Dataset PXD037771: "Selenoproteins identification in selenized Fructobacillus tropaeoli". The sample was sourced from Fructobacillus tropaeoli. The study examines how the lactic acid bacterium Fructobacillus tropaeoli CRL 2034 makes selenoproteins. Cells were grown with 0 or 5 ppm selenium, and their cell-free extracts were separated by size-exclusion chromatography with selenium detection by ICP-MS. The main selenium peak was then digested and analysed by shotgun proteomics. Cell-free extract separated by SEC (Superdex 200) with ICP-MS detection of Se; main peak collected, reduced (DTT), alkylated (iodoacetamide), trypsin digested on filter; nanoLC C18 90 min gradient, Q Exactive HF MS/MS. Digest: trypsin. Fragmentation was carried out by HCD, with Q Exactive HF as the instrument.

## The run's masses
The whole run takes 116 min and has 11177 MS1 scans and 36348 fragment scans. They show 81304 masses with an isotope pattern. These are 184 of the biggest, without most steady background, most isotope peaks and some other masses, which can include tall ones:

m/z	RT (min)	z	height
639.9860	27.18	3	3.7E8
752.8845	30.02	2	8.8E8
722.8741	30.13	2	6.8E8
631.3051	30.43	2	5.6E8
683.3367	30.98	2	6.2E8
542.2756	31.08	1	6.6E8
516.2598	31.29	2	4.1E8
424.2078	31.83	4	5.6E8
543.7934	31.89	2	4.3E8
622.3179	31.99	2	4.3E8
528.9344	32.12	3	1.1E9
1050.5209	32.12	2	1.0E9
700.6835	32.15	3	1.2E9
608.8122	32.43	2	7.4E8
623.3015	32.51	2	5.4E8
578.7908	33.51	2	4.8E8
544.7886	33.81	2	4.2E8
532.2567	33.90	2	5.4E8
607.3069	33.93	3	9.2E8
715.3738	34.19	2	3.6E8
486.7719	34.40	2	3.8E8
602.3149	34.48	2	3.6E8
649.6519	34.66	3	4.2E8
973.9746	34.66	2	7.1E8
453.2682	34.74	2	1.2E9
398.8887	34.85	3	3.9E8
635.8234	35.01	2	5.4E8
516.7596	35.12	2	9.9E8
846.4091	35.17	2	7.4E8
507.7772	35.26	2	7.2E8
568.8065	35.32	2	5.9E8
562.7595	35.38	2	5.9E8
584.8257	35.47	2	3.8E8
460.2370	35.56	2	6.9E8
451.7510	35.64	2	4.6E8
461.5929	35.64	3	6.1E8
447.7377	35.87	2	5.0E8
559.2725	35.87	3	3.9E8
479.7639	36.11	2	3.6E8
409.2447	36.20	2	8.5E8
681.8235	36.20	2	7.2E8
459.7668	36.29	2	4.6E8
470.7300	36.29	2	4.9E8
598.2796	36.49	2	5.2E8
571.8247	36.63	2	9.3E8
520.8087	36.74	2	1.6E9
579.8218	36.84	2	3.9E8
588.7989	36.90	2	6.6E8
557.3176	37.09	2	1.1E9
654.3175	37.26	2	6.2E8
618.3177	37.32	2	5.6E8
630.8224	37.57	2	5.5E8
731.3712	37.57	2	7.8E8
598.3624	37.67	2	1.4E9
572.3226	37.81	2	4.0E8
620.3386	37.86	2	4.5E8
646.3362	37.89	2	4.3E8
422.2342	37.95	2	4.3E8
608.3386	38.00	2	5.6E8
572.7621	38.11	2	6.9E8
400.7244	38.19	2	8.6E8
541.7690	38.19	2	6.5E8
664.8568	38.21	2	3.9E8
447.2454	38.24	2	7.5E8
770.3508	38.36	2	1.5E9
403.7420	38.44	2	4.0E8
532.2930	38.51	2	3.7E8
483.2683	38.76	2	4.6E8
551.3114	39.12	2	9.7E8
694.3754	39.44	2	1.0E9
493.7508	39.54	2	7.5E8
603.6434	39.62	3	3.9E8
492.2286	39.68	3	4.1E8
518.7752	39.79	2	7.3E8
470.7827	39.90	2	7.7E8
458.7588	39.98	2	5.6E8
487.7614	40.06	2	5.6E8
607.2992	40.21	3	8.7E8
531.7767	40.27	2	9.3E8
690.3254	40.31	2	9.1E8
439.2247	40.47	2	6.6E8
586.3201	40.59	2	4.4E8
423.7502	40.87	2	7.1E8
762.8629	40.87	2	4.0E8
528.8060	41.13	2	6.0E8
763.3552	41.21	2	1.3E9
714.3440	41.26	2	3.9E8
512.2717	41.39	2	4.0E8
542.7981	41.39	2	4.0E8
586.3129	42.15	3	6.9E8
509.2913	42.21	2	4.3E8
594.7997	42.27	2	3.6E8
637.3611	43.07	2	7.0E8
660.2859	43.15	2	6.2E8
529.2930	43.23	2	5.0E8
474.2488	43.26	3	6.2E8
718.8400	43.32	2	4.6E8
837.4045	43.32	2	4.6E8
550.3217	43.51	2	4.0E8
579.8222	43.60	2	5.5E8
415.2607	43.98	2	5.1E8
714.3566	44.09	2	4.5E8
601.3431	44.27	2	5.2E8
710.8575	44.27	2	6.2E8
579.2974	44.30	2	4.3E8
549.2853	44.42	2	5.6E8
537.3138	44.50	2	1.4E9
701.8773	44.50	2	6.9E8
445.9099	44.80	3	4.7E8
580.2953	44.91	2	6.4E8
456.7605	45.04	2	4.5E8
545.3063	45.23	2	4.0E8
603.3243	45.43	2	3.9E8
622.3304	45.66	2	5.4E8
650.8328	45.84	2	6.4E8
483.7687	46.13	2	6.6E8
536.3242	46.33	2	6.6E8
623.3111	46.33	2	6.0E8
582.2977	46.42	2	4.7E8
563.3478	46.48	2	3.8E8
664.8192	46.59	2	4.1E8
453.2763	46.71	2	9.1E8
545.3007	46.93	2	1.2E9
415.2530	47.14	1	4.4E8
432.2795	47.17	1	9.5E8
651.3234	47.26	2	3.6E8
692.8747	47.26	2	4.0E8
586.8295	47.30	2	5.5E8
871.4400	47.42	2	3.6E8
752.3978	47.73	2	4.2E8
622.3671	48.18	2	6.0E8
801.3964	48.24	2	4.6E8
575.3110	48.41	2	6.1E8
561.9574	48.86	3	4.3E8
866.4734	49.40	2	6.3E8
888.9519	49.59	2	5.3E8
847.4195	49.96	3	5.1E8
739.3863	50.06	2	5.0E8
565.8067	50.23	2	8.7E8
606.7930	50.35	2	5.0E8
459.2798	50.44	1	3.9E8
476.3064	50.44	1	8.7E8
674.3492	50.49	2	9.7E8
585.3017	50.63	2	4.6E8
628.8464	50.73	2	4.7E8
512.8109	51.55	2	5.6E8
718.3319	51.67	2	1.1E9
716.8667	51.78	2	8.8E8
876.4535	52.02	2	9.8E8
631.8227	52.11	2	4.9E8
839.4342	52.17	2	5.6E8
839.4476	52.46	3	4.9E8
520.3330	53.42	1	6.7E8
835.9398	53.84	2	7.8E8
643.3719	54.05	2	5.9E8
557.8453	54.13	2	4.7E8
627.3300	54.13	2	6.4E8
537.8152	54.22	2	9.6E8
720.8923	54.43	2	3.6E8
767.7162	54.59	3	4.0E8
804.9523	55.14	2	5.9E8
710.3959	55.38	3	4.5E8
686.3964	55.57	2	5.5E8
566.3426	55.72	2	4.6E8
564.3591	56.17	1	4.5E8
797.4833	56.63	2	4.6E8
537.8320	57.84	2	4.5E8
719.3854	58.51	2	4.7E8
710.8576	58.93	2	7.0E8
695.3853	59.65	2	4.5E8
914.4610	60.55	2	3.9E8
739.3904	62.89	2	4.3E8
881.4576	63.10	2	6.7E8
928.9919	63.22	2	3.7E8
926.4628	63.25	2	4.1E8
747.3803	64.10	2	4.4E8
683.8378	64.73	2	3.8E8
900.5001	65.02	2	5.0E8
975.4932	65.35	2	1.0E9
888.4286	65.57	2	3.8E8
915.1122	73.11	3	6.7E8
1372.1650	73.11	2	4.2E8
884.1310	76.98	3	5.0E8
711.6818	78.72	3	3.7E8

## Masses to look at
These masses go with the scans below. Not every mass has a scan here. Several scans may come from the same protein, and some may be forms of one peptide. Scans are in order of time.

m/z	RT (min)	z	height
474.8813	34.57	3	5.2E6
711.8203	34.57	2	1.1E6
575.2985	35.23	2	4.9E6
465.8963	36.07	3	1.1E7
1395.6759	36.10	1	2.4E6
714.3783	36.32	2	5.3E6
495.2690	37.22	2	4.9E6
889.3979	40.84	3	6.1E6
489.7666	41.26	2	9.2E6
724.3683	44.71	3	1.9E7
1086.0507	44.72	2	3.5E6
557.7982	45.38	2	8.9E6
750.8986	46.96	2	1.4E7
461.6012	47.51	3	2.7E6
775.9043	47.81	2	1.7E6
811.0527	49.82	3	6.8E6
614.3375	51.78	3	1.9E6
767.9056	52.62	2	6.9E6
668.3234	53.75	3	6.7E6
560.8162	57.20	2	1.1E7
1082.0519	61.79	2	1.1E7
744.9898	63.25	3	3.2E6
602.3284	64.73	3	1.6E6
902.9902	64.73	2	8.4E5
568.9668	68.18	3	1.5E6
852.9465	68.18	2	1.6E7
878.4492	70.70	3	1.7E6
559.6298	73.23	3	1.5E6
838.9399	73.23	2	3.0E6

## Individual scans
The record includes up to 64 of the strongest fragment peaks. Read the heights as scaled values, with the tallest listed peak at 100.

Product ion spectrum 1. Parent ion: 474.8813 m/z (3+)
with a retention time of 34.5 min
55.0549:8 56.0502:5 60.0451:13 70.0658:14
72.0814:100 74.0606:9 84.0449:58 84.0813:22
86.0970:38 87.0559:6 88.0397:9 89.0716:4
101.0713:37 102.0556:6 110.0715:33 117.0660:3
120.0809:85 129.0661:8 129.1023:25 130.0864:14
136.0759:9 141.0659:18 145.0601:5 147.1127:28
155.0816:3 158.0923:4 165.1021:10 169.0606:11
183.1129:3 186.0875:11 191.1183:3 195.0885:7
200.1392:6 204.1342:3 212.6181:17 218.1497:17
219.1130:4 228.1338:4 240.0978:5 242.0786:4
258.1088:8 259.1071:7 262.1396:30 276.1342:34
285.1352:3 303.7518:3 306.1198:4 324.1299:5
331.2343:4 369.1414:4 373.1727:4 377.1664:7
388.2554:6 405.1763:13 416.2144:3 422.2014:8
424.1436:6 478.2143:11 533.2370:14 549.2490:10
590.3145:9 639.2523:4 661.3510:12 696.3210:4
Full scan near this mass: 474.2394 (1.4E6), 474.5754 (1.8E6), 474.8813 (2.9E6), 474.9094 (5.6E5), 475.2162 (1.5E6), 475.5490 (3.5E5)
Rank 1: ANEGHFAFATDDK - 99%
Matched peaks: 120.0809 imm F, 84.0449 imm E-H2O, 110.0715 imm H, 262.1396 y2, 147.1127 y1, 129.1023 y1-H2O, 84.0813 imm K-NH3, 130.0864 y1-NH3, 478.2143 y4, 169.0606 b2-NH3, 186.0875 b2, 549.2490 y5, 88.0397 imm D, 74.0606 y1²⁺, 377.1664 y3, 87.0559 imm N, 102.0556 imm E, 324.1299 EGH internal, 306.1198 EGH-H2O internal, 639.2523 b6-NH3, 696.3210 y6, 158.0923 a2
Likely interfering peptide: FQEQVQADSGLAK, 3+, precursor 474.24. Ions: 218.1497 y2, 276.1342 b2, 331.2343 y3, 388.2554 y4, 405.1763 b3, 533.2370 b4, 590.3145 y6, 661.3510 y7

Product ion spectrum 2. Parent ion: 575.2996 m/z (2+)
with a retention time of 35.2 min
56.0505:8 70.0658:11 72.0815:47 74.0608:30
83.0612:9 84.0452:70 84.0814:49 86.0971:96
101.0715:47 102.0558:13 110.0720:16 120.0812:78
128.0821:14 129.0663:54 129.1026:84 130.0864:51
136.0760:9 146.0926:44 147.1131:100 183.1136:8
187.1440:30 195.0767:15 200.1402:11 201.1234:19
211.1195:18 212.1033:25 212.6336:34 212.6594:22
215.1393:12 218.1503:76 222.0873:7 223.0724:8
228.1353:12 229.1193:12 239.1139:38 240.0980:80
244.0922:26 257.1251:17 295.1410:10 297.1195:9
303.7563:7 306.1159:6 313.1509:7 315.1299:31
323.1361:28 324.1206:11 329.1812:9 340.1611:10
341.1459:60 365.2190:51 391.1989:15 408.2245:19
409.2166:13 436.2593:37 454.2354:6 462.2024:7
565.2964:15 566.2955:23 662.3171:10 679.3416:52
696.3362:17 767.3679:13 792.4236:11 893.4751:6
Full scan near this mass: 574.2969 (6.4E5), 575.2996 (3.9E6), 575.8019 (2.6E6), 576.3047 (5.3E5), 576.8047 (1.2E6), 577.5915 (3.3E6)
Rank 1: QQTLNEAFAK - 99%
Matched peaks: 147.1131 y1, 86.0971 imm L/I, 129.1026 y1-H2O, 240.0980 b2-NH3, 120.0812 imm F, 218.1503 y2, 84.0452 imm E-H2O, 341.1459 b3-NH3, 679.3416 y6, 130.0864 y1-NH3, 365.2190 y3, 84.0814 imm K-NH3, 101.0715 a1, 239.1139 b2-H2O, 436.2593 y4, 315.1299 NEA internal, 187.1440 TL-CO internal, 74.0608 imm T, 244.0922 NE internal, 566.2955 prec-H2O²⁺, 201.1234 y2-NH3, 696.3362 b6-H2O, 257.1251 b2, 565.2964 y5, 102.0558 imm E, 767.3679 b7-H2O, 215.1393 TL internal, 228.1353 LN internal, 200.1402 y2-H2O, 792.4236 y7, 340.1611 b3-H2O, 662.3171 y6-NH3, 329.1812 TLN internal, 297.1195 NEA-H2O internal, 462.2024 NEAF internal, 893.4751 y8, 454.2354 b4-NH3

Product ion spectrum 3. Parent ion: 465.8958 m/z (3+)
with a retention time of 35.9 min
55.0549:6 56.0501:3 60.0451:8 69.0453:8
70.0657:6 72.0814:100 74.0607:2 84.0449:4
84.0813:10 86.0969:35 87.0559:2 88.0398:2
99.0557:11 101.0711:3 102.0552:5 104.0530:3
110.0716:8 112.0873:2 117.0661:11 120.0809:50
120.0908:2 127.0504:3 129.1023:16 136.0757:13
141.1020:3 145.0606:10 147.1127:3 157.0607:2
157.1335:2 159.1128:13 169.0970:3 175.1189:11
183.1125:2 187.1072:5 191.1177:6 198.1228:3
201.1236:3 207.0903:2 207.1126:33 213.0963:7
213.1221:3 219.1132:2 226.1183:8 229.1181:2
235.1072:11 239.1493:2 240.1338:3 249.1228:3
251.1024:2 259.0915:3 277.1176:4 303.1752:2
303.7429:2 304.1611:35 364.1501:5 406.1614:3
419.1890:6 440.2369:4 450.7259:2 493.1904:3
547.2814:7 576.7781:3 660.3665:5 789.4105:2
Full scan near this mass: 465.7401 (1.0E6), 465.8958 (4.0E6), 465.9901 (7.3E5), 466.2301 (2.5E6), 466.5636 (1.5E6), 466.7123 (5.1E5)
Rank 1: GSVSFEEIKDER - 99%
Matched peaks: 72.0814 imm V, 120.0809 imm F, 304.1611 y2, 86.0969 imm L/I, 207.1126 SF-CO internal, 159.1128 SV-CO internal, 235.1072 SF internal, 117.0661 a2, 175.1189 y1, 84.0813 imm K-NH3, 145.0606 b2, 60.0451 imm S, 226.1183 b3-H2O, 547.2814 y4, 419.1890 y3, 187.1072 SV internal, 660.3665 y5, 364.1501 SFE internal, 102.0552 imm E, 277.1176 FE internal, 84.0449 imm E-H2O, 259.0915 EE internal, 249.1228 FE-CO internal, 493.1904 SFEE internal, 127.0504 b2-H2O, 576.7781 y9²⁺, 169.0970 SV-H2O internal, 406.1614 FEE internal, 789.4105 y6, 450.7259 y7-H2O²⁺, 88.0398 imm D, 112.0873 imm R-NH3

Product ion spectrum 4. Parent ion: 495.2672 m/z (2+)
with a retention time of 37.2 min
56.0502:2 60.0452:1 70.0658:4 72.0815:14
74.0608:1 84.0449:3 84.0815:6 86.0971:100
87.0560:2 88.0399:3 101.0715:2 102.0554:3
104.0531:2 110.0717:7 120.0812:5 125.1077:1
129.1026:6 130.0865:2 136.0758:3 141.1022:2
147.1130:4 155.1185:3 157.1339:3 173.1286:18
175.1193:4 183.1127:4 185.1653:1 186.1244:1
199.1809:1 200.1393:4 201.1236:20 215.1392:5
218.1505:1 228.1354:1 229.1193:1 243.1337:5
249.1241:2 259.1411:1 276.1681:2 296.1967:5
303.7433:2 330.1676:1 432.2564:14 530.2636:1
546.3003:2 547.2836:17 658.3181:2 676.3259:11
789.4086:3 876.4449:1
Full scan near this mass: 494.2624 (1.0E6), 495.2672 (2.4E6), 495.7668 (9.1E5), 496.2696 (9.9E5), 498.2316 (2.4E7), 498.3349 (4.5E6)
Rank 1: LSLEN(+0.98)GVTR - 99%
Matched peaks: 86.0971 imm L/I, 201.1236 b2, 173.1286 a2, 547.2836 y5, 72.0815 imm V, 432.2564 y4, 676.3259 y6, 215.1392 LE-CO internal, 296.1967 b3-H2O, 243.1337 LE internal, 183.1127 b2-H2O, 175.1193 y1, 102.0554 imm E, 84.0449 imm E-H2O, 789.4086 y7, 276.1681 y2, 658.3181 y6-H2O, 74.0608 imm T, 876.4449 y8, 60.0452 imm S, 259.1411 y2-NH3, 330.1676 SLE internal

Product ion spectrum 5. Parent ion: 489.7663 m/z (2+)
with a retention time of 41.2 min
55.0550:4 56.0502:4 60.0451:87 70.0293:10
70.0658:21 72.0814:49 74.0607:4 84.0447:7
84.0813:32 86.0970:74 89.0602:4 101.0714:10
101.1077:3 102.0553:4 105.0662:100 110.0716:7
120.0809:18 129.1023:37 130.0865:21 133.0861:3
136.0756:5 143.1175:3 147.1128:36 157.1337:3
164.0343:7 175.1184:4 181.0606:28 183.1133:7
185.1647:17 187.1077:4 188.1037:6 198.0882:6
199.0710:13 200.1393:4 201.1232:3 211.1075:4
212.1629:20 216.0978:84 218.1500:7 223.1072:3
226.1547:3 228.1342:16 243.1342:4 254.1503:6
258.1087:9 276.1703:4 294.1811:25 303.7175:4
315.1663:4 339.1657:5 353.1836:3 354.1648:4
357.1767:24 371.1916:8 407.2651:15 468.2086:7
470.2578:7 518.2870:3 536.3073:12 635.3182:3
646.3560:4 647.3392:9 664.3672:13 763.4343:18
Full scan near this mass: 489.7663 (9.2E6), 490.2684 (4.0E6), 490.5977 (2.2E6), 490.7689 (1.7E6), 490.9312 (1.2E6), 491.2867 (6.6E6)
Rank 1: SQVQELFK - 99%
Matched peaks: 60.0451 a1, 216.0978 b2, 86.0970 imm L/I, 72.0814 imm V, 129.1023 y1-H2O, 147.1128 y1, 84.0813 imm K-NH3, 294.1811 y2, 357.1767 VQE internal, 130.0865 y1-NH3, 120.0809 imm F, 763.4343 y6, 228.1342 QV internal, 407.2651 y3, 199.0710 b2-NH3, 664.3672 y5, 536.3073 y4, 101.0714 imm Q, 258.1087 QE internal, 647.3392 y5-NH3, 371.1916 QEL internal, 470.2578 VQEL internal, 84.0447 imm E-H2O, 188.1037 a2, 198.0882 b2-H2O, 339.1657 VQE-H2O internal, 200.1393 QV-CO internal, 243.1342 EL internal, 315.1663 b3, 276.1703 y2-H2O, 102.0553 imm E, 646.3560 y5-H2O, 101.1077 imm K, 353.1836 QEL-H2O internal

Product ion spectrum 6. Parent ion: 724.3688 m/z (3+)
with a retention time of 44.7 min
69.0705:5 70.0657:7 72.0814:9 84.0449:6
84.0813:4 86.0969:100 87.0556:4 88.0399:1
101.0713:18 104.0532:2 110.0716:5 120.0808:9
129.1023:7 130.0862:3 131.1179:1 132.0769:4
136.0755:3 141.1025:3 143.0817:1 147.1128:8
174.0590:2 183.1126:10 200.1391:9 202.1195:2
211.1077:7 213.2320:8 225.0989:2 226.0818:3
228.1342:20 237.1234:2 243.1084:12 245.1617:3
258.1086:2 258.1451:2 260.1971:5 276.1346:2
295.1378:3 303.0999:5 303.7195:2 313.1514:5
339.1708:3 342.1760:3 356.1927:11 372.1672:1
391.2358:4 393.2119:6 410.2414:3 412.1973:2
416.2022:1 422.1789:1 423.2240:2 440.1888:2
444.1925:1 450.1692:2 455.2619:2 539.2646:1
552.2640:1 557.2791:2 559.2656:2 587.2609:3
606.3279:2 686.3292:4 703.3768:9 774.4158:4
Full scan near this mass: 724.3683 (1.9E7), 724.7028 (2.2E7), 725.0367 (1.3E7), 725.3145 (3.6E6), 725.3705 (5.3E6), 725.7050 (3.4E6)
Rank 1: INQVTNSHFVAADAPSQMLK - 90%
Matched peaks: 86.0969 imm L/I, 228.1342 b2, 101.0713 imm Q, 243.1084 NQ internal, 356.1927 b3, 72.0814 imm V, 703.3768 y6, 120.0808 imm F, 200.1391 a2, 147.1128 y1, 211.1077 b2-NH3, 70.0657 imm P, 129.1023 y1-H2O, 84.0449 imm Q-NH3, 110.0716 imm H, 260.1971 y2, 313.1514 PSQ internal, 774.4158 y7, 84.0813 imm K-NH3, 87.0556 imm N, 391.2358 y3, 130.0862 y1-NH3, 342.1760 NQV internal, 295.1378 PSQ-H2O internal, 258.1086 AAD internal, 225.0989 SH internal, 557.2791 y11-NH3²⁺, 455.2619 b4, 104.0532 imm M, 440.1888 TNSH internal, 606.3279 y5, 444.1925 PSQM internal, 88.0399 imm D, 372.1672 SHF internal, 143.0817 AA internal

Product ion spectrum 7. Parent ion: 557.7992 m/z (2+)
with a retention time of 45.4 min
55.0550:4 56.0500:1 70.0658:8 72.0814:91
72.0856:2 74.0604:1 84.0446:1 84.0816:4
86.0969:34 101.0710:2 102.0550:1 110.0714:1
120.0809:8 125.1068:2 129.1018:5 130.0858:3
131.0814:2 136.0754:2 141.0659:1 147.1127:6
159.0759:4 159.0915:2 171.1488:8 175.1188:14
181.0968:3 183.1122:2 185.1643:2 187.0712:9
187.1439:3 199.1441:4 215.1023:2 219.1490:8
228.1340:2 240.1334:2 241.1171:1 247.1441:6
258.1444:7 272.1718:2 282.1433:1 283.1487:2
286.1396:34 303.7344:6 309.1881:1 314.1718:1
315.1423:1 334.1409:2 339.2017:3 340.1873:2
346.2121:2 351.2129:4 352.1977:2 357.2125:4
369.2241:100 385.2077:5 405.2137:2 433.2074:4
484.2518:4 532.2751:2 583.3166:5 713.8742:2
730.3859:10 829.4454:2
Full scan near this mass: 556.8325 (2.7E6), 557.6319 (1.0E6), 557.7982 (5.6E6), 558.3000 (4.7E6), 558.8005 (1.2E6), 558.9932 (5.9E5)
Rank 1: ADVVFVDPPR - 99%
Matched peaks: 369.2241 y3, 72.0814 imm V, 286.1396 b3, 175.1188 y1, 730.3859 y6, 187.0712 b2, 219.1490 VF-CO internal, 120.0809 imm F, 70.0658 imm P, 171.1488 VV-CO internal, 258.1444 a3, 247.1441 VF internal, 385.2077 b4, 583.3166 y5, 351.2129 y3-H2O, 199.1441 VV internal, 159.0759 a2, 357.2125 a4, 484.2518 y4, 352.1977 y3-NH3, 346.2121 VVF internal, 532.2751 b5, 215.1023 DV internal, 272.1718 y2, 314.1718 DVV internal

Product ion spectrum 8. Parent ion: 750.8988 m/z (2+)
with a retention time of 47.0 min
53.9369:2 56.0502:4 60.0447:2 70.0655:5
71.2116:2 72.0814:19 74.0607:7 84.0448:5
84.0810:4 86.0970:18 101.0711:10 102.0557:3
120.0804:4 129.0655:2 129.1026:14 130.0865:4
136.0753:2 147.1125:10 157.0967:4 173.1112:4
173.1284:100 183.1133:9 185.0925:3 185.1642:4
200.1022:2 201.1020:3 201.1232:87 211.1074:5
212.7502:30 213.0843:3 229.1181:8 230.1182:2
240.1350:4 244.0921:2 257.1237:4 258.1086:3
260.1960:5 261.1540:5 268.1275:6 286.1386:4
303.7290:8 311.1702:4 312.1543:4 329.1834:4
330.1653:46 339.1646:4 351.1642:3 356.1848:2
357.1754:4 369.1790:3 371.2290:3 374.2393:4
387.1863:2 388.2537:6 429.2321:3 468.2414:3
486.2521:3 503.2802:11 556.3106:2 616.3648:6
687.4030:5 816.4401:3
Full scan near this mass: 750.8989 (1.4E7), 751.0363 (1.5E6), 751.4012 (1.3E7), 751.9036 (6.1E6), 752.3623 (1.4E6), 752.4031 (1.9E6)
Rank 1: TVEVGAQEAIDQLK - 99%
Matched peaks: 173.1284 a2, 201.1232 b2, 330.1653 b3, 72.0814 imm V, 86.0970 imm L/I, 129.1026 y1-H2O, 503.2802 y4, 147.1125 y1, 101.0711 imm Q, 183.1133 b2-H2O, 229.1181 VE internal, 74.0607 a1, 616.3648 y5, 268.1275 EVG-H2O internal, 388.2537 y3, 211.1074 VE-H2O internal, 687.4030 y6, 84.0448 imm E-H2O, 260.1960 y2, 257.1237 GAQ internal, 84.0810 imm K-NH3, 357.1754 IDQ internal, 130.0865 y1-NH3, 157.0967 VG internal, 286.1386 EVG internal, 312.1543 b3-H2O, 102.0557 imm E, 429.2321 b4, 371.2290 y3-NH3, 258.1086 QE internal, 486.2521 b5, 816.4401 y7, 468.2414 b5-H2O, 200.1022 AQ internal, 244.0921 DQ internal, 129.0655 GA internal

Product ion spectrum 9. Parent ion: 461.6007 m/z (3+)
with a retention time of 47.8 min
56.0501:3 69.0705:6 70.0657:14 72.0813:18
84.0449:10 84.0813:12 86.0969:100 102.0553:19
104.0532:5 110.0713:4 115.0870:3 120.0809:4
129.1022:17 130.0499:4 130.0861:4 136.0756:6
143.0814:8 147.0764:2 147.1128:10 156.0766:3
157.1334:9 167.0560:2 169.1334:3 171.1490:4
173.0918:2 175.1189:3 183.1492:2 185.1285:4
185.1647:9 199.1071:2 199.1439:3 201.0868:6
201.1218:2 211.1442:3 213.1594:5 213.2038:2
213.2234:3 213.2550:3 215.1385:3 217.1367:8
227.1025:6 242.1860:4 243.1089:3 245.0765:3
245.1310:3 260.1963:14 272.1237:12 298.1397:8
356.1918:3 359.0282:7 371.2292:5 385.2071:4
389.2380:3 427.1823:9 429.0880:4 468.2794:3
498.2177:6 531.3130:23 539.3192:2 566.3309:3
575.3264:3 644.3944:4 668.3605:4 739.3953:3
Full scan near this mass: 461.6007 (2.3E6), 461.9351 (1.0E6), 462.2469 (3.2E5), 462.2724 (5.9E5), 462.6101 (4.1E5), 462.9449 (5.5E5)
Rank 1: KLPEAEAIAAELK - 99%
Matched peaks: 86.0969 imm L/I, 531.3130 y5, 102.0553 imm E, 129.1022 y1-H2O, 70.0657 imm P, 260.1963 y2, 84.0813 imm K-NH3, 272.1237 AEA internal, 84.0449 imm E-H2O, 147.1128 y1, 427.1823 PEAE internal, 157.1334 AI-CO internal, 298.1397 PEA internal, 143.0814 AA internal, 201.0868 EA internal, 498.2177 PEAEA internal, 227.1025 PE internal, 371.2292 y3-H2O, 644.3944 y6, 185.1285 AI internal, 130.0861 y1-NH3, 668.3605 b6, 242.1860 b2, 385.2071 AEAI internal, 389.2380 y3, 739.3953 b7, 468.2794 b4, 115.0870 AA-CO internal, 211.1442 LP internal, 539.3192 b5, 173.0918 EA-CO internal, 183.1492 LP-CO internal, 199.1071 PE-CO internal

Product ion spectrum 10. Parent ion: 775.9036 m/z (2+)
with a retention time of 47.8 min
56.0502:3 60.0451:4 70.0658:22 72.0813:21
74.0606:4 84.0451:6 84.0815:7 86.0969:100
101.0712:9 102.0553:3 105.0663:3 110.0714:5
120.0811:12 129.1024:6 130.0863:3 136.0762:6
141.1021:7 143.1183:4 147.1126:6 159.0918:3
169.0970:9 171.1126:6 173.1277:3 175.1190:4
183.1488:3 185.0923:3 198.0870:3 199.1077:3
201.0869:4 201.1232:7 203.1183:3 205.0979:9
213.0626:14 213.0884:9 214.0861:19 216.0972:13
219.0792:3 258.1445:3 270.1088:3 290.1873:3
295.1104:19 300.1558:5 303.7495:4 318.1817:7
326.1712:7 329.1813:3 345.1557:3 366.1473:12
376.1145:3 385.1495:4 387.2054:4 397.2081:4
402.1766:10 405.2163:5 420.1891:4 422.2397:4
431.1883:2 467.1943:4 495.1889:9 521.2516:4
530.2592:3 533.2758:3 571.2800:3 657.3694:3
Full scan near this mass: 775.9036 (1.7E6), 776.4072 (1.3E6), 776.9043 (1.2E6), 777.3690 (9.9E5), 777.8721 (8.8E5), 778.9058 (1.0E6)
Rank 1: FGISQPTVSLAM(+15.99)QR - 90%
Matched peaks: 86.0969 imm L/I, 70.0658 imm P, 72.0813 imm V, 216.0972 SQ internal, 120.0811 imm F, 101.0712 imm Q, 205.0979 b2, 201.1232 IS internal, 318.1817 b3, 171.1126 GI internal, 84.0451 imm Q-NH3, 405.2163 b4, 175.1190 y1, 387.2054 b4-H2O, 74.0606 imm T, 60.0451 imm S, 521.2516 y4, 143.1183 GI-CO internal, 198.0870 SQ-H2O internal, 533.2758 b5, 219.0792 AM(+15.99) internal, 173.1277 IS-CO internal, 657.3694 y6-CH4SO, 329.1813 ISQ internal, 258.1445 GIS internal, 290.1873 a3, 199.1077 PT internal

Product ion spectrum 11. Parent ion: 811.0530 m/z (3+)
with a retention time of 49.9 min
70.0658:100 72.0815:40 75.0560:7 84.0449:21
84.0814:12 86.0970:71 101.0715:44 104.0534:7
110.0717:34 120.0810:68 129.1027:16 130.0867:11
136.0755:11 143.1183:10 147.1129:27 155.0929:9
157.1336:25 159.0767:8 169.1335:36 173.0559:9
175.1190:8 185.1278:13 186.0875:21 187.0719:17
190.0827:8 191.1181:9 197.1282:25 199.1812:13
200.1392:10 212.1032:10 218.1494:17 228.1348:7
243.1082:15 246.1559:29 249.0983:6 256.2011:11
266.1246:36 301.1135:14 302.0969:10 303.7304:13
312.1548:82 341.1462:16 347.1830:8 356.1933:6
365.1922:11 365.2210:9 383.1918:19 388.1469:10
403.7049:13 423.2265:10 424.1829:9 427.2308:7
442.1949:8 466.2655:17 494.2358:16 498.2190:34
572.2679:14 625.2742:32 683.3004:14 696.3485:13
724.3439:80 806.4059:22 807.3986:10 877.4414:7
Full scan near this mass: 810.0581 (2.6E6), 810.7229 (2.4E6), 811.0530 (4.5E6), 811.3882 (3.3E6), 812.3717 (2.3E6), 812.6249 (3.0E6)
Rank 1: HQVEMVPVDADGQFAPNETFAK picked at isotope +1 - 99%
Matched peaks: 70.0658 imm P, 312.1548 PVD internal, 724.3439 b6, 120.0810 imm F, 101.0715 imm Q, 72.0815 imm V, 266.1246 b2, 169.1335 VP-CO internal, 110.0717 imm H, 498.2190 PVDAD internal, 625.2742 b5, 147.1129 y1, 197.1282 VP internal, 806.4059 y7, 84.0449 imm E-H2O, 186.0875 GQ internal, 383.1918 PVDA internal, 218.1494 y2, 466.2655 y4, 187.0719 DA internal, 341.1462 PNE internal, 129.1027 y1-H2O, 494.2358 b4, 301.1135 DGQ internal, 403.7049 y7²⁺, 696.3485 a6, 84.0814 imm K-NH3, 130.0867 y1-NH3, 365.1922 b3, 200.1392 y2-H2O, 302.0969 DAD internal, 212.1032 PN internal, 173.0559 DG internal, 365.2210 y3, 347.1830 b3-H2O, 159.0767 DA-CO internal, 442.1949 PNET internal, 228.1348 QV internal, 877.4414 y8, 104.0534 imm M, 249.0983 b2-NH3

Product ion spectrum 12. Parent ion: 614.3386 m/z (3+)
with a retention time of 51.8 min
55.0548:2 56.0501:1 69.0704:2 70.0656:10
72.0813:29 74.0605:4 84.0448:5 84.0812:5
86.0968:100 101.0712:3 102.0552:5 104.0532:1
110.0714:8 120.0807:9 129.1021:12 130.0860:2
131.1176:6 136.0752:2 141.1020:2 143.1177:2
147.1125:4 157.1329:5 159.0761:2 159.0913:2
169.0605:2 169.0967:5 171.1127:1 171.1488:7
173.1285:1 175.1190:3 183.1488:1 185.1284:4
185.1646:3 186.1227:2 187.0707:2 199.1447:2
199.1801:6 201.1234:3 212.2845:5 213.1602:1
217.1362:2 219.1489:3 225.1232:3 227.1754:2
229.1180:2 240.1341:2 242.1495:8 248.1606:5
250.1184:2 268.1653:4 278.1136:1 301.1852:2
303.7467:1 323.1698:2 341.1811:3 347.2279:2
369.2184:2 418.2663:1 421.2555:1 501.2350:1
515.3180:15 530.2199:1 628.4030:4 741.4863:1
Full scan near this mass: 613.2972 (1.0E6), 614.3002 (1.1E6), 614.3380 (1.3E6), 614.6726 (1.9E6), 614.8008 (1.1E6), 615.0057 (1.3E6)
Rank 1: EGTVERDELALLPAVTK - 99%
Matched peaks: 86.0968 imm L/I, 72.0813 imm V, 515.3180 y5, 129.1021 y1-H2O, 70.0656 imm P, 199.1801 LL-CO internal, 102.0552 a1, 84.0812 imm K-NH3, 169.0967 PA internal, 248.1606 y2, 157.1329 LA-CO internal, 84.0448 imm E-H2O, 147.1125 y1, 268.1653 PAV internal, 628.4030 y6, 185.1284 LA internal, 74.0605 y1²⁺, 201.1234 y4-NH3²⁺, 347.2279 y3, 229.1180 VE internal, 143.1177 AV-CO internal, 130.0860 y1-NH3, 187.0707 b2, 159.0761 a2, 169.0605 b2-H2O, 227.1754 LL internal, 141.1020 PA-CO internal, 741.4863 y7, 171.1127 AV internal, 530.2199 ERDE internal, 418.2663 y4

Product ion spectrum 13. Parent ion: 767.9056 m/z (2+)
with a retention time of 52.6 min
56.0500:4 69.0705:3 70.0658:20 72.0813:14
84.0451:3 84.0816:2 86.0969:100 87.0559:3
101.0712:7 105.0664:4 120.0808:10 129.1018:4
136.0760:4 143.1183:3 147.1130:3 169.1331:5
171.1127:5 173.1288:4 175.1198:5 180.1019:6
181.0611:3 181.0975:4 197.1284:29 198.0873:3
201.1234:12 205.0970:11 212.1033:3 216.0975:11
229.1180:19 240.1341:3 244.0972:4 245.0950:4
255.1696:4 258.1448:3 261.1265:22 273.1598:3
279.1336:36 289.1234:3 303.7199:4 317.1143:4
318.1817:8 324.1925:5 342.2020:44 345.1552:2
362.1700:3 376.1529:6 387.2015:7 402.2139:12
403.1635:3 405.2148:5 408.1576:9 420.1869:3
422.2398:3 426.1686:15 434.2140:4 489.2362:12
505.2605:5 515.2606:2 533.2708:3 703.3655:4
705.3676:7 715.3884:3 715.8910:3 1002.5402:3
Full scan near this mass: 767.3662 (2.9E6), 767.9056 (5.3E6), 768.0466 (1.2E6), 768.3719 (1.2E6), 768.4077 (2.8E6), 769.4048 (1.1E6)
Against scan 10, the neutral mass is about 16.00 Da lighter. Shared peaks include that scan's b2, b3, b4, b5 and y1. Moved by the same mass: scan 10's y4 to 505.2605.
Rank 1: FGISQPTVSLAMQR - 99%
Matched peaks: 86.0969 imm L/I, 70.0658 imm P, 72.0813 imm V, 205.0970 b2, 120.0808 imm F, 318.1817 b3, 387.2015 b4-H2O, 101.0712 imm Q, 705.3676 y6, 405.2148 b4, 175.1198 y1, 505.2605 y4, 434.2140 y3, 84.0451 imm Q-NH3, 258.1448 GIS internal, 1002.5402 y9, 240.1341 GIS-H2O internal, 533.2708 b5, 515.2606 b5-H2O

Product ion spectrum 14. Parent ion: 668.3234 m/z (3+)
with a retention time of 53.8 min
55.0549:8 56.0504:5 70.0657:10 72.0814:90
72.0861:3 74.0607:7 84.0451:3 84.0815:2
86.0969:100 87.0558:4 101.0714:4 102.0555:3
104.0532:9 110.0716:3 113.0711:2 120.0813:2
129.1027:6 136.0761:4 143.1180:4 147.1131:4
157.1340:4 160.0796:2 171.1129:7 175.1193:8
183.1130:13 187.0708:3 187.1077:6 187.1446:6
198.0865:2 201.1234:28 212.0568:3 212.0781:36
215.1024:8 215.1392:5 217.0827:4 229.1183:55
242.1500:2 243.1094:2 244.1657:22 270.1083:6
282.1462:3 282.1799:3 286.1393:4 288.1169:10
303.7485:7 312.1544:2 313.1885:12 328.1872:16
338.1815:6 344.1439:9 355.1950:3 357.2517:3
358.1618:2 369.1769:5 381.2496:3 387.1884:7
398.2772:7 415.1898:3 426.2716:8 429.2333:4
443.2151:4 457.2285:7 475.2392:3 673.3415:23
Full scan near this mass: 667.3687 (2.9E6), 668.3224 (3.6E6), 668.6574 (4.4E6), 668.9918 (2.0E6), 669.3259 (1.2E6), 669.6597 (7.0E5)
Rank 1: LDVEVADTIGMADPTHYR - 90%
Matched peaks: 86.0969 imm L/I, 72.0814 imm V, 229.1183 b2, 201.1234 a2, 673.3415 y5, 328.1872 b3, 288.1169 ADT internal, 70.0657 imm P, 104.0532 imm M, 344.1439 DVE internal, 175.1193 y1, 215.1024 DV internal, 171.1129 VA internal, 457.2285 b4, 387.1884 VADT internal, 74.0607 imm T, 187.1077 DV-CO internal, 187.1446 TI-CO internal, 270.1083 ADT-H2O internal, 338.1815 y2, 215.1392 TI internal, 286.1393 VAD internal, 143.1180 VA-CO internal, 429.2333 a4, 217.0827 DT internal, 136.0761 imm Y, 443.2151 DVEV internal, 102.0555 imm E, 110.0716 imm H, 475.2392 y3, 84.0451 imm E-H2O, 187.0708 AD internal

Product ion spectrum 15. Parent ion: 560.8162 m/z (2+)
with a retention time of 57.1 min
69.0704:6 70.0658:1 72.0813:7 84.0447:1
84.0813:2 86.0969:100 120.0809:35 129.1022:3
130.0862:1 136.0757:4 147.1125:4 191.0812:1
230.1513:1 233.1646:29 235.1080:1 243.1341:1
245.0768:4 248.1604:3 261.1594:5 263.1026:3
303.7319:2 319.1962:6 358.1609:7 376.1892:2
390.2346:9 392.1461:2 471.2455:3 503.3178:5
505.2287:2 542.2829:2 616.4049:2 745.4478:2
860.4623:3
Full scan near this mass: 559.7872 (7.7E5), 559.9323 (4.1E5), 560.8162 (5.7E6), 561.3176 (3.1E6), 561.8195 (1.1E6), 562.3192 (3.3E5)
Rank 1: IFDELLAATK - 99%
Matched peaks: 86.0969 imm L/I, 120.0809 imm F, 233.1646 a2, 390.2346 y4, 358.1609 DEL internal, 319.1962 y3, 261.1594 b2, 503.3178 y5, 245.0768 DE internal, 147.1125 y1, 248.1604 y2, 263.1026 FD internal, 129.1022 y1-H2O, 471.2455 DELL internal, 616.4049 y6, 392.1461 FDE internal, 505.2287 b4, 84.0813 imm K-NH3, 745.4478 y7, 376.1892 b3, 243.1341 EL internal, 235.1080 FD-CO internal, 130.0862 y1-NH3, 84.0447 imm E-H2O, 230.1513 y2-H2O

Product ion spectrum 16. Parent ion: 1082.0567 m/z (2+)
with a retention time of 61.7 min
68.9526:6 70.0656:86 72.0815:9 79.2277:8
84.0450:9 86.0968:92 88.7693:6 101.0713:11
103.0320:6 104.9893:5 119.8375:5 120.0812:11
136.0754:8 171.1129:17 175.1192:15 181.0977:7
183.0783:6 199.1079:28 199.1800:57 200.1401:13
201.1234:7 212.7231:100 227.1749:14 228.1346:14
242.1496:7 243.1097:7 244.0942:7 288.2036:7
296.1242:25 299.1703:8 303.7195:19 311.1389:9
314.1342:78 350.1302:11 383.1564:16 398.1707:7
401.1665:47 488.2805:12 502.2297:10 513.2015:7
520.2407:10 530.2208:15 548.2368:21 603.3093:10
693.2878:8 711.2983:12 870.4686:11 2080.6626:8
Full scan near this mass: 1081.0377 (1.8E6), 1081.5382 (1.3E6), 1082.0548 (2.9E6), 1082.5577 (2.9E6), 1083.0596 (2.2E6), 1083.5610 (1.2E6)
Rank 1: LIPTDSFYIQDPAVDEAIR - 75%; else anything else - 25%
Matched peaks: 86.0968 imm L/I, 70.0656 imm P, 314.1342 PTD internal, 199.1800 a2, 401.1665 PTDS internal, 296.1242 PTD-H2O internal, 548.2368 PTDSF internal, 175.1192 y1, 227.1749 b2, 488.2805 y4, 711.2983 PTDSFY internal, 120.0812 imm F, 101.0713 imm Q, 870.4686 y8, 603.3093 y5, 520.2407 YIQD internal, 72.0815 imm V, 84.0450 imm E-H2O, 136.0754 imm Y, 513.2015 DSFY internal, 398.1707 SFY internal, 288.2036 y2

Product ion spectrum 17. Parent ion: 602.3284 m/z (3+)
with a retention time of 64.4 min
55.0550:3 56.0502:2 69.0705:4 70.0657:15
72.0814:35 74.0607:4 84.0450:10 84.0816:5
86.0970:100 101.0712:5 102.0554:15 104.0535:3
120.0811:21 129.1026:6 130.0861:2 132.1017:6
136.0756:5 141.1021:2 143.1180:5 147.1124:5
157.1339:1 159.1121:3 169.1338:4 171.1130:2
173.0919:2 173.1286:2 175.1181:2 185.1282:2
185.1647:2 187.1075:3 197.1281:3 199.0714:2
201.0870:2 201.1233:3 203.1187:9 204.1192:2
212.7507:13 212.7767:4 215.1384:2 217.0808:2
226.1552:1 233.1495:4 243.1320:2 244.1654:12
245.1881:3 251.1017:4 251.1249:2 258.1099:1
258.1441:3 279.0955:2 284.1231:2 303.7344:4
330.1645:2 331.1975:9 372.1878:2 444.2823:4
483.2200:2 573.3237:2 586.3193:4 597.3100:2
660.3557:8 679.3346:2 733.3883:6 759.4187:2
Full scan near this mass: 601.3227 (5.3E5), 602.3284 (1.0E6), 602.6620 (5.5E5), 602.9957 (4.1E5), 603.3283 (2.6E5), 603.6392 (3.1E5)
Rank 1: KGLTADFIEAVSEISPK - 99%
Matched peaks: 86.0970 imm L/I, 72.0814 imm V, 120.0811 imm F, 70.0657 imm P, 102.0554 imm E, 244.1654 y2, 84.0450 imm E-H2O, 331.1975 y3, 660.3557 y6, 733.3883 b7, 129.1026 y1-H2O, 84.0816 imm K-NH3, 147.1124 y1, 143.1180 GL-CO internal, 444.2823 y4, 74.0607 y1²⁺, 586.3193 b6, 197.1281 LT-H2O internal, 187.1075 VS internal, 258.1441 AVS internal, 201.1233 IS internal, 159.1121 VS-CO internal, 171.1130 GL internal, 130.0861 y1-NH3, 217.0808 SE internal, 215.1384 LT internal, 173.0919 TA internal, 759.4187 y7, 573.3237 y5, 243.1320 IE internal, 141.1021 b3-H2O²⁺, 201.0870 EA internal, 173.1286 IS-CO internal, 199.0714 SE-H2O internal, 330.1645 SEI internal, 226.1552 y2-H2O

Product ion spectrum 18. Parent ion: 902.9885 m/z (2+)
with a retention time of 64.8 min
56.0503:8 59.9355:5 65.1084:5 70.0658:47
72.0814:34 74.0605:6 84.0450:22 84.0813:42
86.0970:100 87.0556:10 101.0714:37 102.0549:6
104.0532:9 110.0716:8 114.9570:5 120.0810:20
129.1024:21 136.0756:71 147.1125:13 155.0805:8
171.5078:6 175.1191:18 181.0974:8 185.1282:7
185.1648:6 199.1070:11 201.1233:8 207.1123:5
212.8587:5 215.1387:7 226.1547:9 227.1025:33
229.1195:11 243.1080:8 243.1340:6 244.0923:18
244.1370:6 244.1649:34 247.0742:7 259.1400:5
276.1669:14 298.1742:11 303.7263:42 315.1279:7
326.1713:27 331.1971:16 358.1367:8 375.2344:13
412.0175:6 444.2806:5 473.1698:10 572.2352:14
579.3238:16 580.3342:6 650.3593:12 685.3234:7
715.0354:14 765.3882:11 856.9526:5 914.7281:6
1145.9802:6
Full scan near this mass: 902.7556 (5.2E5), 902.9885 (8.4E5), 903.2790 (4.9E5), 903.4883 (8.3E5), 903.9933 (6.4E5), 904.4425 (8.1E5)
The same neutral mass as scan 17, in a different charge state and at about the same time. Shared peaks include that scan's y1, y2, y3 and y4.
Rank 1: KGLTADFIEAVSEISPK - 90%
Matched peaks: 86.0970 imm L/I, 70.0658 imm P, 84.0813 imm K-NH3, 244.1649 y2, 72.0814 imm V, 84.0450 imm E-H2O, 129.1024 y1-H2O, 120.0810 imm F, 331.1971 y3, 147.1125 y1, 298.1742 ISP internal, 226.1547 y2-H2O, 74.0605 imm T, 102.0549 imm E, 444.2806 y4

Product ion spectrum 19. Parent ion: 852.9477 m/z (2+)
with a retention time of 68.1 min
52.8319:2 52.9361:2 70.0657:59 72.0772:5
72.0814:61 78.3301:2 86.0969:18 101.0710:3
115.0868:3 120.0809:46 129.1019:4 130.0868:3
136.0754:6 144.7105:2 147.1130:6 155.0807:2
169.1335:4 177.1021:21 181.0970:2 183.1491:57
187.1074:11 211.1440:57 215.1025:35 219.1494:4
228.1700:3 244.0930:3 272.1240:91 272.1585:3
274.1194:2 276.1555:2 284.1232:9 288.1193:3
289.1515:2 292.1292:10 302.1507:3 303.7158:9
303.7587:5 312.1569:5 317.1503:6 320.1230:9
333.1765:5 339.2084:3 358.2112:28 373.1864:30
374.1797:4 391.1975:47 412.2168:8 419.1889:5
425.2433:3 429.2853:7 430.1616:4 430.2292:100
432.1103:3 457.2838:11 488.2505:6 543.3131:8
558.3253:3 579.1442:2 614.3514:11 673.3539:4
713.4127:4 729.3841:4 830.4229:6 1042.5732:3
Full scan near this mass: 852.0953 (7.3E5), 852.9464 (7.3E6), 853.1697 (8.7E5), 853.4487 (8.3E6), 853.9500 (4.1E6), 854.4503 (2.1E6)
Rank 1: VDGFPLFVTDALPGEK - 99%
Matched peaks: 430.2292 y4, 272.1240 b3, 72.0814 imm V, 70.0657 imm P, 183.1491 PL-CO internal, 211.1440 PL internal, 391.1975 a4, 120.0809 imm F, 215.1025 b2, 358.2112 FPL internal, 86.0969 imm L/I, 187.1074 a2, 614.3514 y6, 457.2838 PLFV internal, 284.1232 PGE internal, 320.1230 DGF internal, 543.3131 y5, 412.2168 y4-H2O, 830.4229 y8, 147.1130 y1, 333.1765 y3, 419.1889 b4, 129.1019 y1-H2O, 673.3539 PLFVTD internal, 729.3841 y7, 302.1507 GFP internal, 130.0868 y1-NH3, 288.1193 TDA internal, 558.3253 PLFVT internal, 276.1555 y2, 155.0807 PG internal

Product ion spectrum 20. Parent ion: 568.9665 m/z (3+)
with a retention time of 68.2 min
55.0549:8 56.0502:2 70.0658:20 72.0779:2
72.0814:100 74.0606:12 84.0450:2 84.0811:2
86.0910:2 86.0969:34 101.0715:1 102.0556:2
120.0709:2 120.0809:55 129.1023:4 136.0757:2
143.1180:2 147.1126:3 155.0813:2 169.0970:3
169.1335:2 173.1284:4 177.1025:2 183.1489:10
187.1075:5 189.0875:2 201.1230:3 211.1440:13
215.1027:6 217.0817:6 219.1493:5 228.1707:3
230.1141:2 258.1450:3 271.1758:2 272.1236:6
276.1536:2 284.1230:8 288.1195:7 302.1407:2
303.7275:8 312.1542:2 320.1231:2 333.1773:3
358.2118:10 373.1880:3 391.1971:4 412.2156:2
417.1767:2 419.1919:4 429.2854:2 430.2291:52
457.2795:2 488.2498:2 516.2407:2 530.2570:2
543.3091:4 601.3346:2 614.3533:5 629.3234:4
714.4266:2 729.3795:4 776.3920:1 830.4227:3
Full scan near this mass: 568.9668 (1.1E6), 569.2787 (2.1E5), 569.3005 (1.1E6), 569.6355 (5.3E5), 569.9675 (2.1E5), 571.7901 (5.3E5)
The same neutral mass as scan 19, in a different charge state and at about the same time. Recurring here: scan 19's y1, y2, y3, y4, y5, y6, y7 and y8.
Rank 1: VDGFPLFVTDALPGEK - 99%
Matched peaks: 72.0814 imm V, 120.0809 imm F, 430.2291 y4, 86.0969 imm L/I, 70.0658 imm P, 211.1440 PL internal, 74.0606 y1²⁺, 358.2118 FPL internal, 183.1489 PL-CO internal, 284.1230 PGE internal, 288.1195 TDA internal, 215.1027 b2, 272.1236 b3, 217.0817 TD internal, 614.3533 y6, 187.1075 a2, 543.3091 y5, 729.3795 y7, 629.3234 b6, 129.1023 y1-H2O, 391.1971 a4, 419.1919 b4, 173.1284 VT-CO internal, 201.1230 VT internal, 258.1450 y2-H2O, 147.1126 y1, 830.4227 y8, 333.1773 y3, 155.0813 PG internal, 488.2498 a5, 412.2156 y4-H2O, 516.2407 b5, 601.3346 a6, 457.2795 PLFV internal, 320.1231 DGF internal, 102.0556 imm E, 189.0875 TD-CO internal, 417.1767 DGFP internal, 84.0450 imm E-H2O, 276.1536 y2, 84.0811 imm K-NH3, 776.3920 b7

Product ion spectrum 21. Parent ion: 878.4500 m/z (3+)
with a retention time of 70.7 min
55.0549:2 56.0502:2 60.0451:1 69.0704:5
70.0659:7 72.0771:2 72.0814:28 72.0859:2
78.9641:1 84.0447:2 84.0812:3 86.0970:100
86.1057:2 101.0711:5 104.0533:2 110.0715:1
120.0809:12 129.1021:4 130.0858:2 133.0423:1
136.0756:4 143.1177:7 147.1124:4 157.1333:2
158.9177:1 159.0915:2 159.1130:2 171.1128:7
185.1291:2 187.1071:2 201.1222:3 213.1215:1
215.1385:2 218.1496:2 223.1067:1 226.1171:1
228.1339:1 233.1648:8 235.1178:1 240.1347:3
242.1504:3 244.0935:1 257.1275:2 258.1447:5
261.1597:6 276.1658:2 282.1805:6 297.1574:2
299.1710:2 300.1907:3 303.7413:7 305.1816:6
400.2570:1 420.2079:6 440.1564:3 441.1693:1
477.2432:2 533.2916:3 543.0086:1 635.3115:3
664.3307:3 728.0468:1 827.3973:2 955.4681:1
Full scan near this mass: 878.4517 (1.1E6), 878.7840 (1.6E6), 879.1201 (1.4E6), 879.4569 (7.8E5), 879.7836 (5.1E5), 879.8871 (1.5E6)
Rank 1: IFADPHEIASVAGISGIQYMLDSAK - 90%
Matched peaks: 86.0970 imm L/I, 72.0814 imm V, 120.0809 imm F, 233.1648 a2, 70.0659 imm P, 143.1177 VA-CO internal, 171.1128 VA internal, 261.1597 b2, 305.1816 y3, 420.2079 y4, 258.1447 y5-H2O²⁺, 101.0711 imm Q, 147.1124 y1, 136.0756 imm Y, 129.1021 y1-H2O, 533.2916 y5, 664.3307 y6, 84.0812 imm K-NH3, 201.1222 y2-NH3, 242.1504 IQ internal, 635.3115 PHEIAS internal, 84.0447 imm E-H2O, 130.0858 y1-NH3, 299.1710 GIQ internal, 477.2432 PHEI internal, 159.1130 SV-CO internal, 185.1291 IA internal, 218.1496 y2, 104.0533 imm M, 827.3973 y7, 157.1333 IA-CO internal, 187.1071 SV internal, 235.1178 PH internal, 110.0715 imm H, 60.0451 imm S, 228.1339 VAG internal

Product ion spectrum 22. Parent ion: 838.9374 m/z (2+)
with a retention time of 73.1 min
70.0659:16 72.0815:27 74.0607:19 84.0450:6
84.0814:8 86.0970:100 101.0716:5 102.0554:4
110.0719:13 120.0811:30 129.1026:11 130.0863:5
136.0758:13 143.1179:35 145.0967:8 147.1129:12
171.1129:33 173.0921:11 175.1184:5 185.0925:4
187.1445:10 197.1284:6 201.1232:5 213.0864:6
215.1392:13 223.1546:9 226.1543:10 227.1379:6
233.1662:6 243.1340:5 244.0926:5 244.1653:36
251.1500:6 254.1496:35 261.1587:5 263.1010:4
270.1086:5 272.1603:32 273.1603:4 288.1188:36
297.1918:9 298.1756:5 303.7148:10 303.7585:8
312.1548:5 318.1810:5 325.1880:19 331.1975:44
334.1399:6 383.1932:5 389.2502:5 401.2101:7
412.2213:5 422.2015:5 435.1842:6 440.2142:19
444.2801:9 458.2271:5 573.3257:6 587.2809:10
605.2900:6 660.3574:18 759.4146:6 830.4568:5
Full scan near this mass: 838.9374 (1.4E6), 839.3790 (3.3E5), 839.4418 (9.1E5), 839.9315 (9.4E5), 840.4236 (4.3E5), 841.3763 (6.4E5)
Relative to scan 18, the neutral mass is about 128.10 Da lighter. The peaks in common include scan 18's y1, y2, y3 and y4.
Rank 1: GLTADFIEAVSEISPK - 99%
Matched peaks: 86.0970 imm L/I, 331.1975 y3, 288.1188 TAD internal, 244.1653 y2, 143.1179 a2, 254.1496 b3-H2O, 171.1129 b2, 272.1603 b3, 120.0811 imm F, 72.0815 imm V, 74.0607 imm T, 325.1880 b4-H2O, 440.2142 b5-H2O, 660.3574 y6, 70.0659 imm P, 215.1392 LT internal, 147.1129 y1, 129.1026 y1-H2O, 173.0921 TA internal, 226.1543 y2-H2O, 587.2809 b6-H2O, 187.1445 LT-CO internal, 444.2801 y4, 145.0967 TA-CO internal, 84.0814 imm K-NH3, 84.0450 imm E-H2O, 227.1379 y2-NH3, 334.1399 ADF internal, 233.1662 FI-CO internal, 435.1842 TADF internal, 759.4146 y7, 197.1284 LT-H2O internal, 573.3257 y5, 605.2900 b6, 830.4568 y8, 270.1086 TAD-H2O internal, 130.0863 y1-NH3, 243.1340 IE internal, 261.1587 FI internal, 298.1756 ISP internal, 201.1232 IS internal, 458.2271 b5, 102.0554 imm E, 263.1010 DF internal, 185.0925 SP internal

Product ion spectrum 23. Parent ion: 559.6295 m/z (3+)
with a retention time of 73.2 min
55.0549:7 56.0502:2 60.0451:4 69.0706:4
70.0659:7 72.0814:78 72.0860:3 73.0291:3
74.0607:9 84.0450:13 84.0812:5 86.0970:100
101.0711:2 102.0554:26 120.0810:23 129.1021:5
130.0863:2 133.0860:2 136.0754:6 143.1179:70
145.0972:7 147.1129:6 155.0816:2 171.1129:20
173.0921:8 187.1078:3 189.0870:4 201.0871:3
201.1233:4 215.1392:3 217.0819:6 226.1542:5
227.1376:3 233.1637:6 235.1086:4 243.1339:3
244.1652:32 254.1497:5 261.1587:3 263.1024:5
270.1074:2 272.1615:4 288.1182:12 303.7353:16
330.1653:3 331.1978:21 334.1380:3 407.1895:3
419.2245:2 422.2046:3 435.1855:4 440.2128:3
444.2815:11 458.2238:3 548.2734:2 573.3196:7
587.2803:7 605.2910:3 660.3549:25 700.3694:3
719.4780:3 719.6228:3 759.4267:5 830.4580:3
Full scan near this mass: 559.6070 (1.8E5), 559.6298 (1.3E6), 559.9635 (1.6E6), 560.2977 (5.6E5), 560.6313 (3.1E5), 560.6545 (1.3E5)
Same neutral mass as scan 22, in a different charge state and at about the same time. The peaks in common include scan 22's y1, y2, y3, y4, y5, y6, y7 and y8.
Rank 1: GLTADFIEAVSEISPK - 99%
Matched peaks: 86.0970 imm L/I, 72.0814 imm V, 143.1179 a2, 244.1652 y2, 102.0554 imm E, 660.3549 y6, 120.0810 imm F, 331.1978 y3, 171.1129 b2, 84.0450 imm E-H2O, 288.1182 TAD internal, 444.2815 y4, 74.0607 y1²⁺, 173.0921 TA internal, 573.3196 y5, 587.2803 b6-H2O, 145.0972 TA-CO internal, 70.0659 imm P, 233.1637 FI-CO internal, 147.1129 y1, 217.0819 SE internal, 84.0812 imm K-NH3, 129.1021 y1-H2O, 226.1542 y2-H2O, 254.1497 b3-H2O, 759.4267 y7, 263.1024 DF internal, 435.1855 TADF internal, 60.0451 imm S, 272.1615 b3, 201.1233 IS internal, 189.0870 SE-CO internal, 235.1086 DF-CO internal, 215.1392 LT internal, 261.1587 FI internal, 201.0871 EA internal, 700.3694 b7-H2O, 330.1653 SEI internal, 243.1339 IE internal, 605.2910 b6, 334.1380 ADF internal, 440.2128 b5-H2O, 830.4580 y8, 187.1078 VS internal, 458.2238 b5, 227.1376 y2-NH3, 130.0863 y1-NH3, 155.0816 TA-H2O internal, 270.1074 TAD-H2O internal

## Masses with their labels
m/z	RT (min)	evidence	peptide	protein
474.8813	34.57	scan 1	ANEGHFAFATDDK	ade
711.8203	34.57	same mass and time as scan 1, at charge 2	ANEGHFAFATDDK	ade
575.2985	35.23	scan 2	QQTLNEAFAK	a variant or close relative of ade
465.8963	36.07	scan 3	GSVSFEEIKDER	mleR
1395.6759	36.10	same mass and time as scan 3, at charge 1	GSVSFEEIKDER	mleR
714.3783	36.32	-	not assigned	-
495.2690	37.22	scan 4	LSLEN(+0.98)GVTR	ade
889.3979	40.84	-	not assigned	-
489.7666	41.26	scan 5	SQVQELFK	tRNA (Uracil-5-)-methyltransferase related enzyme (A0A3F3GY81)
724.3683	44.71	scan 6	INQVTNSHFVAADAPSQMLK	tRNA (Uracil-5-)-methyltransferase related enzyme (A0A3F3GY81)
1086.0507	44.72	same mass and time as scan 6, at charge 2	INQVTNSHFVAADAPSQMLK	tRNA (Uracil-5-)-methyltransferase related enzyme (A0A3F3GY81)
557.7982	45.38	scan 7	ADVVFVDPPR	tRNA (Uracil-5-)-methyltransferase related enzyme (A0A3F3GY81)
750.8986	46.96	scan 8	TVEVGAQEAIDQLK	mleR
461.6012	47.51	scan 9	KLPEAEAIAAELK	tRNA (Uracil-5-)-methyltransferase related enzyme (A0A3F3GY81)
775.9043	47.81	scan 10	FGISQPTVSLAM(+15.99)QR	mleR
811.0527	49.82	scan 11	HQVEMVPVDADGQFAPNETFAK picked at isotope +1	ade
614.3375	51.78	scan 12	EGTVERDELALLPAVTK	ade
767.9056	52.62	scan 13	FGISQPTVSLAMQR	mleR
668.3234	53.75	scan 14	LDVEVADTIGMADPTHYR	tRNA (Uracil-5-)-methyltransferase related enzyme (A0A3F3GY81)
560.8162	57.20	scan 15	IFDELLAATK	mleR
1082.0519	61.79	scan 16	LIPTDSFYIQDPAVDEAIR (uncertain)	a variant or close relative of tRNA (Uracil-5-)-methyltransferase related enzyme (A0A3F3GY81), if the peptide is right
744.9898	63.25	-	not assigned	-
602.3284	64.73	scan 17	KGLTADFIEAVSEISPK	tRNA (Uracil-5-)-methyltransferase related enzyme (A0A3F3GY81)
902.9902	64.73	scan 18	KGLTADFIEAVSEISPK	tRNA (Uracil-5-)-methyltransferase related enzyme (A0A3F3GY81)
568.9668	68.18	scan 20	VDGFPLFVTDALPGEK	tRNA (Uracil-5-)-methyltransferase related enzyme (A0A3F3GY81)
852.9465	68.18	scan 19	VDGFPLFVTDALPGEK	tRNA (Uracil-5-)-methyltransferase related enzyme (A0A3F3GY81)
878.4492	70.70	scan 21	IFADPHEIASVAGISGIQYMLDSAK	ade
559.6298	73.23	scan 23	GLTADFIEAVSEISPK	tRNA (Uracil-5-)-methyltransferase related enzyme (A0A3F3GY81)
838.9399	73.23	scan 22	GLTADFIEAVSEISPK	tRNA (Uracil-5-)-methyltransferase related enzyme (A0A3F3GY81)

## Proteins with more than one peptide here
- Scans 1, 2, 4, 11, 12 and 21: 6 peptides of Adenine deaminase (ade, A0ABN9YSL0) or of its close relatives.
- Scans 3, 8, 10, 13 and 15: 4 peptides of LysR family (LysR) (mleR, A0A3F3HHR2). These scans cover residues 25-38, 122-135, 179-190 and 283-292 of its 305 residues.
- Scans 5, 6, 7, 9, 14, 17, 18, 19, 20, 22 and 23: 8 peptides of tRNA (Uracil-5-)-methyltransferase related enzyme (FTRO_0022220, A0A3F3GY81). These scans cover residues 37-52, 109-116, 120-137, 228-240, 358-377 and 385-411 of its 461 residues. Scan 16 may belong here too.